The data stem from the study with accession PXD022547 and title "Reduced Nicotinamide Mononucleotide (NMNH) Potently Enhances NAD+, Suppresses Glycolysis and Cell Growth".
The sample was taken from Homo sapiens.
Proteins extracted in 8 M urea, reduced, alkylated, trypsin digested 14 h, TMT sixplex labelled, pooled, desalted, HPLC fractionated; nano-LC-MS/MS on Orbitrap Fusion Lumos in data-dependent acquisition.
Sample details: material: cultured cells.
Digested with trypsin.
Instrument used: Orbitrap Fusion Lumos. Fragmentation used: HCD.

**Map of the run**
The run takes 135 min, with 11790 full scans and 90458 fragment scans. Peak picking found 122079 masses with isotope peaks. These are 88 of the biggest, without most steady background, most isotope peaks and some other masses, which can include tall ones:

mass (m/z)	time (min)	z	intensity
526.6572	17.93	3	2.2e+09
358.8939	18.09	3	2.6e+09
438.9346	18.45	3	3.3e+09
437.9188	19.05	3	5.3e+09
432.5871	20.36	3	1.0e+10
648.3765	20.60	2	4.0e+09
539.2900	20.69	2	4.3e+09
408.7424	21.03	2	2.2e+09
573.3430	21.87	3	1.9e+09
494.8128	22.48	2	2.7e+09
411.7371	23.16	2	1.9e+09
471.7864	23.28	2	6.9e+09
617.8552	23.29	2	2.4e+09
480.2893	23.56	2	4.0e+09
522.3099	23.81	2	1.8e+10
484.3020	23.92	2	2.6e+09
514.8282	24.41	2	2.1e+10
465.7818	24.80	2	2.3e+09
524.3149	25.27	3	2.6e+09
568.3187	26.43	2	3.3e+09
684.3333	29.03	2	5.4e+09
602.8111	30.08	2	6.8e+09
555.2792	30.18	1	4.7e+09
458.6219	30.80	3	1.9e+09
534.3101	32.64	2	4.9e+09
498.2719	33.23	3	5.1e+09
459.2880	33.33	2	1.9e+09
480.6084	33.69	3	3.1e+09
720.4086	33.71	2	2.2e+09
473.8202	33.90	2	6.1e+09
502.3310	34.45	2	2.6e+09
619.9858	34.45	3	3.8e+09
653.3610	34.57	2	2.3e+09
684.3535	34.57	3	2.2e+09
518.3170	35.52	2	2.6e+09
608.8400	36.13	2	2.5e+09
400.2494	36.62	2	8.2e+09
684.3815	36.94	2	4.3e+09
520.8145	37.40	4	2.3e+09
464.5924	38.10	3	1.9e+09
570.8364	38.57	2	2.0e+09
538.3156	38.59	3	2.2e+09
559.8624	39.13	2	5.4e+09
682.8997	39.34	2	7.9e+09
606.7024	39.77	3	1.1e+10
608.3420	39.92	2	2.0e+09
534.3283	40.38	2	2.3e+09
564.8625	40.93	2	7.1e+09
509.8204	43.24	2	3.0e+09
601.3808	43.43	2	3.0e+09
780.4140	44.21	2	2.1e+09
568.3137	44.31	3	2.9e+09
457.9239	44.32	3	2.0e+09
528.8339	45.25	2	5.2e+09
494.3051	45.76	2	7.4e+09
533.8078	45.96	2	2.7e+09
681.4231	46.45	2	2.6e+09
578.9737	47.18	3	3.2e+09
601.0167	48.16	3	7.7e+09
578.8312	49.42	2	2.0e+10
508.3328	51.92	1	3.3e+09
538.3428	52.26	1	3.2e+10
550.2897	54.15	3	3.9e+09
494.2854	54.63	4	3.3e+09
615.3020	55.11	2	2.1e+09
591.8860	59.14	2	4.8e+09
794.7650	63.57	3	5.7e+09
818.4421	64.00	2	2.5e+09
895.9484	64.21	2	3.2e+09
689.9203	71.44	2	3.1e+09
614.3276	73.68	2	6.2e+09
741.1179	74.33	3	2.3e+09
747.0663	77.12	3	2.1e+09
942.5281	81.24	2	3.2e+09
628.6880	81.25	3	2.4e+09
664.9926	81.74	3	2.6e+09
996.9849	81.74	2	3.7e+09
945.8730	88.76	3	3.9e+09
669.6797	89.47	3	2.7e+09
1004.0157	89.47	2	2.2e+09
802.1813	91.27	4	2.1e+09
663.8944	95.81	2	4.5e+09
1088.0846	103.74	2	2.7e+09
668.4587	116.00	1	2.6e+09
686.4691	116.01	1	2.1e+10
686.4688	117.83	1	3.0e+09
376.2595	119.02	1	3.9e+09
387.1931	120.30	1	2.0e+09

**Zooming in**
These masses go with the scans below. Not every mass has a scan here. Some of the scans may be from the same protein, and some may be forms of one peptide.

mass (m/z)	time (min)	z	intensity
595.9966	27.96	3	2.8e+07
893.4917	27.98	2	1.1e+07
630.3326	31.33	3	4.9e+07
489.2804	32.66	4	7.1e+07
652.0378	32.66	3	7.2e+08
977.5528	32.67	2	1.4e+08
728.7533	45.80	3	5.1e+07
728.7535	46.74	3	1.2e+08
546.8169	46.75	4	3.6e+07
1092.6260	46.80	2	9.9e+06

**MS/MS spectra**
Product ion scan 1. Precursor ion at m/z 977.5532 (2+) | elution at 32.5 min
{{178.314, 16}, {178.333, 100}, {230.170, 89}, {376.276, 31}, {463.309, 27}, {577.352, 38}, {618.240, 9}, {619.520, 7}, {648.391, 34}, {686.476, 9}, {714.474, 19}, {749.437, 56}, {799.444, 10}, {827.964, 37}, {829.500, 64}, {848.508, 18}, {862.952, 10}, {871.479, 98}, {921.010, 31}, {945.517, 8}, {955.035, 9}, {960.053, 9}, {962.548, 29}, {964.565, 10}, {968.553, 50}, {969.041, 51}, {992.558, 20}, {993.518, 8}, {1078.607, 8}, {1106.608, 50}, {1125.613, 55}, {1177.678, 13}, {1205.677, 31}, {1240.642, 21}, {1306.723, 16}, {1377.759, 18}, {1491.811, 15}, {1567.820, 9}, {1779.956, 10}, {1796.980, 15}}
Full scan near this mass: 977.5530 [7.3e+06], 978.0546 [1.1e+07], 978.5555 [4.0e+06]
Peak assignments: 376.276: y1 +K[TMT6plex] | 463.309: y2 +S | 577.352: y3 +N | 648.391: y4 +A | 749.437: y5 +T | 848.508: y6 +V | 962.548: y7 +N | 1125.613: y8 +Y | 1240.642: y9 +D | 827.964: y11^2+ +GK[TMT6plex] | 871.479: y12^2+ +S | 921.010: y13^2+ +V | 714.474: b5 | 829.500: b6 +D | 992.558: b7 +Y | 1106.608: b8 +N | 1205.677: b9 +V | 1306.723: b10 +T | 1377.759: b11 +A | 1491.811: b12 +N | 945.517: y7-NH3 | 686.476: a5 | 964.565: a7 | 1078.607: a8 | 1177.678: a9 | 968.553: p-H2O^2+ | 969.041: p-NH3^2+ | 230.170: intact tag
Call: IVSGK[TMT6plex]DYNVTANSK[TMT6plex] (0.99)
Source protein: L-lactate dehydrogenase A chain (LDHA, P00338)

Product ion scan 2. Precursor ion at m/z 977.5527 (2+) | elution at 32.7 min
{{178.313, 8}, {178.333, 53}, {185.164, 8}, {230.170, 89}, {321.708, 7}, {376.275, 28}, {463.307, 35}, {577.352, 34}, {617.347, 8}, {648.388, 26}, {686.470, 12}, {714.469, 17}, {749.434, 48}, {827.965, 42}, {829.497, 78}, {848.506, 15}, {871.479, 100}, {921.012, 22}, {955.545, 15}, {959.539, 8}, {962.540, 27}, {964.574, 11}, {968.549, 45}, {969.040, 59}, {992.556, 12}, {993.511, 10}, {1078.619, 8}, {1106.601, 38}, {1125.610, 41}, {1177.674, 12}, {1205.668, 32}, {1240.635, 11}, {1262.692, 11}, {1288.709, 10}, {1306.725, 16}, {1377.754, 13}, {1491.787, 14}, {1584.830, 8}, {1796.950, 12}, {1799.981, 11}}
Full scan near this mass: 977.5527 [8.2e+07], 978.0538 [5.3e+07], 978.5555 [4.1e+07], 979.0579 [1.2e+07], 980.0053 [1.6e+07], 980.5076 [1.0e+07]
Same precursor as scan 1 and at about the same time. The peaks in common include that scan's y5, y6, y7, y8, y9, y11^2+, y12^2+ and y13^2+.
Peak assignments: 376.275: y1 +K[TMT6plex] | 463.307: y2 +S | 577.352: y3 +N | 648.388: y4 +A | 749.434: y5 +T | 848.506: y6 +V | 962.540: y7 +N | 1125.610: y8 +Y | 1240.635: y9 +D | 827.965: y11^2+ +GK[TMT6plex] | 871.479: y12^2+ +S | 921.012: y13^2+ +V | 714.469: b5 | 829.497: b6 +D | 992.556: b7 +Y | 1106.601: b8 +N | 1205.668: b9 +V | 1306.725: b10 +T | 1377.754: b11 +A | 1491.787: b12 +N | 1288.709: b10-H2O | 185.164: a2 | 686.470: a5 | 1177.674: a9 | 968.549: p-H2O^2+ | 969.040: p-NH3^2+ | 617.347: internal-SGK[TMT6plex]D | 230.170: intact tag
Call: IVSGK[TMT6plex]DYNVTANSK[TMT6plex] (0.99)
Source protein: L-lactate dehydrogenase A chain (LDHA, P00338)

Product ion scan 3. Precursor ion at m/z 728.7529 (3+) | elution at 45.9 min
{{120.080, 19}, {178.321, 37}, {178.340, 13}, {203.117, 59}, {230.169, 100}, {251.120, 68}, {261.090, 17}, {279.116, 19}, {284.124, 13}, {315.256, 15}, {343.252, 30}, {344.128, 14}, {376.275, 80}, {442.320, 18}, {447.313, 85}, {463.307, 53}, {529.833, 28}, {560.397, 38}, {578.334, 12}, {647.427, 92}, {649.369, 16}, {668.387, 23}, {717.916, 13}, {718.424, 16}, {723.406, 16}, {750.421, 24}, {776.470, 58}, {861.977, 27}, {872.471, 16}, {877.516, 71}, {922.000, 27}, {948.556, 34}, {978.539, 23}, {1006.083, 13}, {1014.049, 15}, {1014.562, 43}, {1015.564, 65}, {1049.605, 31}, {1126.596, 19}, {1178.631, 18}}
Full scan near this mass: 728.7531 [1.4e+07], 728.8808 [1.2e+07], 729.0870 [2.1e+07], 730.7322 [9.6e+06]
Peak assignments: 376.275: y1 +K[TMT6plex] | 463.307: y2 +S | 578.334: y3 +N[Deamidated] | 649.369: y4 +A | 750.421: y5 +T | 1126.596: y8 +YNV | 343.252: b1 +[TMT6plex]-I | 442.320: b2 +V | 529.833: b6^2+ | 668.387: b8^2+ +YN | 717.916: b9^2+ +V | 315.256: a1 | 230.169: intact tag | 718.424: b9^2+ isotope
Call: [TMT6plex]-IVSGK[TMT6plex]DYNVTAN[Deamidated]SK[TMT6plex] (0.99)
Source protein: L-lactate dehydrogenase A chain (LDHA, P00338)

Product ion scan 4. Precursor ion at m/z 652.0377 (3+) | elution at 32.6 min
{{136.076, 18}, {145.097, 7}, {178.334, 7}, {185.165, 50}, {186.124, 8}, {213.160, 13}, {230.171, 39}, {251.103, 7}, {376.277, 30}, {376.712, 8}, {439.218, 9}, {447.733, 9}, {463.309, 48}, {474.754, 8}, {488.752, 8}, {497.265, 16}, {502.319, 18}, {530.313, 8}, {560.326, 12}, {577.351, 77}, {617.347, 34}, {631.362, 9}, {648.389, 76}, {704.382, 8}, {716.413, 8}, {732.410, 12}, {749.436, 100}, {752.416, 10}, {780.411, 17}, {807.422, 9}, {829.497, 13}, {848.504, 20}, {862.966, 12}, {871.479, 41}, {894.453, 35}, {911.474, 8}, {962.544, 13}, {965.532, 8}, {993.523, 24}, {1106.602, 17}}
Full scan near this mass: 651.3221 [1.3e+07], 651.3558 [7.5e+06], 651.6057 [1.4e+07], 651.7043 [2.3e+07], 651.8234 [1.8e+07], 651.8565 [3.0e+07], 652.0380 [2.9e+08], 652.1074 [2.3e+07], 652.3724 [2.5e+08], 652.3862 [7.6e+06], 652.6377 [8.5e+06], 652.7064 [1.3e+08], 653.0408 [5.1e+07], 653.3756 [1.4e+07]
Same neutral mass as scan 2, in a different charge state and at about the same time. The peaks in common include that scan's y1, y2, y3, y4, y5, y6, y7 and y12^2+.
Peak assignments: 376.277: y1 +K[TMT6plex] | 463.309: y2 +S | 577.351: y3 +N | 648.389: y4 +A | 749.436: y5 +T | 848.504: y6 +V | 962.544: y7 +N | 871.479: y12^2+ | 213.160: b2 +IV | 829.497: b6 | 1106.602: b8 +YN | 560.326: y3-NH3 | 631.362: y4-NH3 | 732.410: y5-NH3 | 862.966: y12-NH3^2+ | 185.165: a2 | 502.319: internal-SGK[TMT6plex] | 530.313: internal-GK[TMT6plex]D | 617.347: internal-SGK[TMT6plex]D | 136.076: immonium Y | 230.171: intact tag
Call: IVSGK[TMT6plex]DYNVTANSK[TMT6plex] (0.99)
Source protein: L-lactate dehydrogenase A chain (LDHA, P00338)

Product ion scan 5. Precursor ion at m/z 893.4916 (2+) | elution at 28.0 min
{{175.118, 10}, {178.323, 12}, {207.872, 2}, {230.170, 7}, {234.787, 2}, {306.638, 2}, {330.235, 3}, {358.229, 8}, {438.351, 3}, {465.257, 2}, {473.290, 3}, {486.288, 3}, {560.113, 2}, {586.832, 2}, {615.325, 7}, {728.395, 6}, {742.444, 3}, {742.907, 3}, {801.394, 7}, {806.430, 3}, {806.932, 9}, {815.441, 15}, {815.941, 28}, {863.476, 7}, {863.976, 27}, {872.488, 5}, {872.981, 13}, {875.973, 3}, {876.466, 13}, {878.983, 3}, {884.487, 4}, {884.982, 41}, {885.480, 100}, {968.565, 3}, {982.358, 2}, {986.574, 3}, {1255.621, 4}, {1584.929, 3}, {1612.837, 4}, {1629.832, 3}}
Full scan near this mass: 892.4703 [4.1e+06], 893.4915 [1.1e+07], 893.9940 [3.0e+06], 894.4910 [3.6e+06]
Peak assignments: 175.118: y1 +R | 742.444: y6 | 358.229: b1 +[TMT6plex]-Q | 486.288: b2 +Q | 615.325: b3 +E | 801.394: b5 +GE | 806.430: b12^2+ | 968.565: y8-NH3 | 330.235: a1 | 884.487: p-H2O^2+ | 884.982: p-NH3^2+ | 230.170: intact tag
Call: [TMT6plex]-QQEGESRLNLVQR (0.99)
Source protein: L-lactate dehydrogenase A chain (LDHA, P00338) (or a close relative)

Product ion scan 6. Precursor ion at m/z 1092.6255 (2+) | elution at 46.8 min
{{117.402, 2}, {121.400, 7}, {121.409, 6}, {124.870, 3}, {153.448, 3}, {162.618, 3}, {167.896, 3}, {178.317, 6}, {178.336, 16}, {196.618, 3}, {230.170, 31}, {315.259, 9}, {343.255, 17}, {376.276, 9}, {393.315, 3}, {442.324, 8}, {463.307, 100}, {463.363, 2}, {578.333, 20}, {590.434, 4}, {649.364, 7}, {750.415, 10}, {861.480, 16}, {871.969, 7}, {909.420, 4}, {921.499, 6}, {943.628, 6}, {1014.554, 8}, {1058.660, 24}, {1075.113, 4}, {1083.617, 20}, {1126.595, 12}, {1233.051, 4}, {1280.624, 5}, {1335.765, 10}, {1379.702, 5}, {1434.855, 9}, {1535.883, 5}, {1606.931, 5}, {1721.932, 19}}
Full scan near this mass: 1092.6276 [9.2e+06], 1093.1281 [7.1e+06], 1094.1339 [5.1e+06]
Same neutral mass as scan 3, in a different charge state. Recurring here: that scan's b1, b2, y1, y2, y3, y4, y5 and y8.
Peak assignments: 376.276: y1 +K[TMT6plex] | 463.307: y2 +S | 578.333: y3 +N[Deamidated] | 649.364: y4 +A | 750.415: y5 +T | 1126.595: y8 +YNV | 871.969: y12^2+ | 921.499: y13^2+ +V | 343.255: b1 +[TMT6plex]-I | 442.324: b2 +V | 943.628: b5 +SGK[TMT6plex] | 1058.660: b6 +D | 1335.765: b8 +YN | 1434.855: b9 +V | 1535.883: b10 +T | 1606.931: b11 +A | 1721.932: b12 +N[Deamidated] | 861.480: b12^2+ | 315.259: a1 | 1083.617: p-H2O^2+ | 230.170: intact tag
Call: [TMT6plex]-IVSGK[TMT6plex]DYNVTAN[Deamidated]SK[TMT6plex] (0.99)
Source protein: L-lactate dehydrogenase A chain (LDHA, P00338)

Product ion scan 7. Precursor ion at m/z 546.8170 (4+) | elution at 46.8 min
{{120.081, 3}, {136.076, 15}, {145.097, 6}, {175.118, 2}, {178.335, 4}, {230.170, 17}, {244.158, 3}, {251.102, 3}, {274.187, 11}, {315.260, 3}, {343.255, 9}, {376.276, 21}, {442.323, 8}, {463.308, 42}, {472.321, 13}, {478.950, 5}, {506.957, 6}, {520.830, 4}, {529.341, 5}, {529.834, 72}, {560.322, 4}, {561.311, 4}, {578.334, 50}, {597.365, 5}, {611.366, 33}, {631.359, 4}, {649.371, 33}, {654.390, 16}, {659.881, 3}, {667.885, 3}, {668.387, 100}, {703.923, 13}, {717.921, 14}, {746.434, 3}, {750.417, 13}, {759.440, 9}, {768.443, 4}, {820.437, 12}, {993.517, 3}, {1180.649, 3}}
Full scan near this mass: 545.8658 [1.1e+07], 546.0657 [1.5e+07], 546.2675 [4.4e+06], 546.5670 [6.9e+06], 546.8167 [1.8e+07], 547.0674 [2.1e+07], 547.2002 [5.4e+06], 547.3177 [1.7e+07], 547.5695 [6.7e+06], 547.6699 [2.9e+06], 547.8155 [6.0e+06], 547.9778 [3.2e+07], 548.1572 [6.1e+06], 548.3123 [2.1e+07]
Same neutral mass as scan 3, at another charge. The peaks in common include that scan's b6^2+, b8^2+, b9^2+, y1, y2, y3, y4 and y5.
Peak assignments: 376.276: y1 +K[TMT6plex] | 463.308: y2 +S | 578.334: y3 +N[Deamidated] | 649.371: y4 +A | 750.417: y5 +T | 343.255: b1 +[TMT6plex]-I | 442.323: b2 +V | 472.321: b5^2+ +SGK[TMT6plex] | 529.834: b6^2+ +D | 611.366: b7^2+ +Y | 668.387: b8^2+ +N | 717.921: b9^2+ +V | 768.443: b10^2+ +T | 560.322: y3-H2O | 561.311: y3-NH3 | 631.359: y4-H2O | 520.830: b6-H2O^2+ | 759.440: b10-H2O^2+ | 315.260: a1 | 136.076: immonium Y | 230.170: intact tag
Call: [TMT6plex]-IVSGK[TMT6plex]DYNVTAN[Deamidated]SK[TMT6plex] (0.99)
Source protein: L-lactate dehydrogenase A chain (LDHA, P00338)

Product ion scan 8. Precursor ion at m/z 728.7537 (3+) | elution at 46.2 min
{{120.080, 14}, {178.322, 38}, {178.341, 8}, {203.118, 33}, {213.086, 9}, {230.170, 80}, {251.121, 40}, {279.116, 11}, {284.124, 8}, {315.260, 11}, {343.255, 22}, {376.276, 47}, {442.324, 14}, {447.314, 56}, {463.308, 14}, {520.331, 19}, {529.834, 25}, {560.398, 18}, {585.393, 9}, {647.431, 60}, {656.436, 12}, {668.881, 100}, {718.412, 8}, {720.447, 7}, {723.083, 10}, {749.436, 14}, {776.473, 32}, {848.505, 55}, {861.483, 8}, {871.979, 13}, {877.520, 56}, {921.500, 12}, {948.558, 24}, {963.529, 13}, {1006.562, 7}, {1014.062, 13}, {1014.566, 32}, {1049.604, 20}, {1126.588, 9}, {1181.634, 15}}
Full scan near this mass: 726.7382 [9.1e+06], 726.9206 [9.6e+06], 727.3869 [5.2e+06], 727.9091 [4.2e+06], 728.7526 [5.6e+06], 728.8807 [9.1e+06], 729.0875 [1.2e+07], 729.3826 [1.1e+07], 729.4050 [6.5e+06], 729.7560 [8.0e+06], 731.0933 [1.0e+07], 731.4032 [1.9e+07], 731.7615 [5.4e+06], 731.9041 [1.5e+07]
The same neutral mass as scan 7, in a different charge state. A modification may sit on another residue here, which would move the fragments between the two sites. Recurring here: scan 7's b1, b2, b6^2+, y1 and y2.
Peak assignments: 376.276: y1 +K[TMT6plex] | 463.308: y2 +S | 749.436: y5 +TAN | 848.505: y6 +V | 963.529: y7 +N[Deamidated] | 1126.588: y8 +Y | 871.979: y12^2+ | 921.500: y13^2+ +V | 343.255: b1 +[TMT6plex]-I | 442.324: b2 +V | 529.834: b6^2+ | 668.881: b8^2+ +YN[Deamidated] | 718.412: b9^2+ +V | 861.483: b12^2+ +TAN | 315.260: a1 | 723.083: p-NH3^3+ | 230.170: intact tag
Call: [TMT6plex]-IVSGK[TMT6plex]DYN[Deamidated]VTANSK[TMT6plex] (0.99)
Source protein: L-lactate dehydrogenase A chain (LDHA, P00338)

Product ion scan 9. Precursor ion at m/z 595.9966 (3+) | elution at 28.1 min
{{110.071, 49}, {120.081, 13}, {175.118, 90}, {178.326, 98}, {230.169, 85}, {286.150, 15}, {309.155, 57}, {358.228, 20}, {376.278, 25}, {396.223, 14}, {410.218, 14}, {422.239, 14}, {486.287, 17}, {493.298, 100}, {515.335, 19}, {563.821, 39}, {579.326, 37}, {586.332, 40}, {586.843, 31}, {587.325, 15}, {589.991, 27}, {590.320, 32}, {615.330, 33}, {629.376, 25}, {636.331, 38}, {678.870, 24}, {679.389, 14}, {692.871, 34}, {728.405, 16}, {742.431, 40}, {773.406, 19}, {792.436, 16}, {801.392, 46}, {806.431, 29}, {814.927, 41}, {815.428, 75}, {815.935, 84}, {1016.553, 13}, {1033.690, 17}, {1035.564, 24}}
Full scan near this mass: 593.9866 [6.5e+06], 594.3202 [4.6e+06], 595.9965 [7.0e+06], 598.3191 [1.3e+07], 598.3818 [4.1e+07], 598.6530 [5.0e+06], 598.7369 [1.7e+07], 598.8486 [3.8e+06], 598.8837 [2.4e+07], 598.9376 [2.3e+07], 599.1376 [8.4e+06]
Same neutral mass as scan 5, in a different charge state and at about the same time. The peaks in common include that scan's b1, b2, b3, b5, b12^2+ and y1.
Peak assignments: 175.118: y1 +R | 515.335: y4 +LVQ | 629.376: y5 +N | 493.298: y8^2+ +SRL | 586.332: y10^2+ +GE | 358.228: b1 +[TMT6plex]-Q | 486.287: b2 +Q | 615.330: b3 +E | 801.392: b5 +GE | 636.331: b9^2+ | 692.871: b10^2+ +L | 806.431: b12^2+ +VQ | 286.150: y2-NH3 | 589.991: p-H2O^3+ | 590.320: p-NH3^3+ | 230.169: intact tag
Call: [TMT6plex]-QQEGESRLNLVQR (0.99)
Source protein: L-lactate dehydrogenase A chain (LDHA, P00338) (or a close relative)

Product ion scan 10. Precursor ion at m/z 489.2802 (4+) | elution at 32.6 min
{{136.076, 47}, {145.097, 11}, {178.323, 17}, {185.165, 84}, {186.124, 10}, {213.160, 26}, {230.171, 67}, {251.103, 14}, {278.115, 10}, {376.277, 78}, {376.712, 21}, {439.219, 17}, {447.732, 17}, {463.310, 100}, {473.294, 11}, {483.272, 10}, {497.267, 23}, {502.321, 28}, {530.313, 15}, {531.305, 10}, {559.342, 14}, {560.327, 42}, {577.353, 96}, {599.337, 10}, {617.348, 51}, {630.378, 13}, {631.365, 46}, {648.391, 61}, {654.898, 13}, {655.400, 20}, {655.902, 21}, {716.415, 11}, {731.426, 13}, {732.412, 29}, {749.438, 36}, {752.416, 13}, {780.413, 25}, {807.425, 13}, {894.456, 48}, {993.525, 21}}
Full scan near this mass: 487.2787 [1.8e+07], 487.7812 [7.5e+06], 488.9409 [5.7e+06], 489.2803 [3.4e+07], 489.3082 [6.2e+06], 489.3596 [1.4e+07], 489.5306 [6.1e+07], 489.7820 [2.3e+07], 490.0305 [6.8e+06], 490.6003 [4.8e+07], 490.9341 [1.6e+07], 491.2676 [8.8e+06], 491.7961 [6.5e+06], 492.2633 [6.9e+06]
The same neutral mass as scan 1, in a different charge state and at about the same time. Recurring here: that scan's y1, y2, y3, y4 and y5.
Peak assignments: 376.277: y1 +K[TMT6plex] | 463.310: y2 +S | 577.353: y3 +N | 648.391: y4 +A | 749.438: y5 +T | 213.160: b2 +IV | 559.342: y3-H2O | 560.327: y3-NH3 | 630.378: y4-H2O | 631.365: y4-NH3 | 731.426: y5-H2O | 732.412: y5-NH3 | 185.165: a2 | 278.115: internal-YN | 473.294: internal-K[TMT6plex]D | 502.321: internal-SGK[TMT6plex] | 530.313: internal-GK[TMT6plex]D | 617.348: internal-SGK[TMT6plex]D | 136.076: immonium Y | 230.171: intact tag
Call: IVSGK[TMT6plex]DYNVTANSK[TMT6plex] (0.90)
Source protein: L-lactate dehydrogenase A chain (LDHA, P00338)

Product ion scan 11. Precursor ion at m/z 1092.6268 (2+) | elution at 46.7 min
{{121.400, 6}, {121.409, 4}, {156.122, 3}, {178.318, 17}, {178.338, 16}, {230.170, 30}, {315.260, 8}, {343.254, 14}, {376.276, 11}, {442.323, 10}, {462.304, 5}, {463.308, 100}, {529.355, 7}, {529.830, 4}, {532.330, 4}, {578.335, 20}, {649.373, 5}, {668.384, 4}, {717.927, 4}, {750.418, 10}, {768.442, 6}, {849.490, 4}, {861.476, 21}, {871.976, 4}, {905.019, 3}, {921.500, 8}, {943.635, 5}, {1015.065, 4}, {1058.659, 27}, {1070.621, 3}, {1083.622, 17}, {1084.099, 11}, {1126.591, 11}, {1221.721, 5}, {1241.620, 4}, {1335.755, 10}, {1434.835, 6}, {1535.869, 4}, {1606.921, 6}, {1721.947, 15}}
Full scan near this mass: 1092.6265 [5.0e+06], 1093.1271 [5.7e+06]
Same neutral mass as scan 7, at another charge and at about the same time. The peaks in common include scan 7's b8^2+, b9^2+, b10^2+, y1, y2, y3, y4 and y5.
Peak assignments: 376.276: y1 +K[TMT6plex] | 463.308: y2 +S | 578.335: y3 +N[Deamidated] | 649.373: y4 +A | 750.418: y5 +T | 849.490: y6 +V | 1126.591: y8 +YN | 1241.620: y9 +D | 871.976: y12^2+ +SGK[TMT6plex] | 921.500: y13^2+ +V | 343.254: b1 +[TMT6plex]-I | 442.323: b2 +V | 529.355: b3 +S | 943.635: b5 +GK[TMT6plex] | 1058.659: b6 +D | 1221.721: b7 +Y | 1335.755: b8 +N | 668.384: b8^2+ | 1434.835: b9 +V | 717.927: b9^2+ | 1535.869: b10 +T | 768.442: b10^2+ | 1606.921: b11 +A | 1721.947: b12 +N[Deamidated] | 861.476: b12^2+ | 315.260: a1 | 1083.622: p-H2O^2+ | 230.170: intact tag
Call: [TMT6plex]-IVSGK[TMT6plex]DYNVTAN[Deamidated]SK[TMT6plex] (0.99)
Source protein: L-lactate dehydrogenase A chain (LDHA, P00338)

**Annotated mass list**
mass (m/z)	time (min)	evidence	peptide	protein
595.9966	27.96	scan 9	[TMT6plex]-QQEGESRLNLVQR	LDHA (or a close relative)
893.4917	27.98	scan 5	[TMT6plex]-QQEGESRLNLVQR	LDHA (or a close relative)
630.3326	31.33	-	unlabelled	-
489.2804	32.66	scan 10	IVSGK[TMT6plex]DYNVTANSK[TMT6plex]	LDHA
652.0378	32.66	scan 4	IVSGK[TMT6plex]DYNVTANSK[TMT6plex]	LDHA
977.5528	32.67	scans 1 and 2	IVSGK[TMT6plex]DYNVTANSK[TMT6plex]	LDHA
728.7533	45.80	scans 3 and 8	[TMT6plex]-IVSGK[TMT6plex]DYNVTAN[Deamidated]SK[TMT6plex]	LDHA
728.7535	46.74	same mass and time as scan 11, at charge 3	[TMT6plex]-IVSGK[TMT6plex]DYNVTAN[Deamidated]SK[TMT6plex]	LDHA
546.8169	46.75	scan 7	[TMT6plex]-IVSGK[TMT6plex]DYNVTAN[Deamidated]SK[TMT6plex]	LDHA
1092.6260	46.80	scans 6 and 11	[TMT6plex]-IVSGK[TMT6plex]DYNVTAN[Deamidated]SK[TMT6plex]	LDHA

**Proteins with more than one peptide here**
- Scans 1, 2, 3, 4, 5, 6, 7, 8, 9, 10 and 11: 2 peptides of L-lactate dehydrogenase A chain (LDHA, P00338). These scans cover residues 77-90 and 100-112 of its 332 residues. 1 of the peptides could also come from a close relative.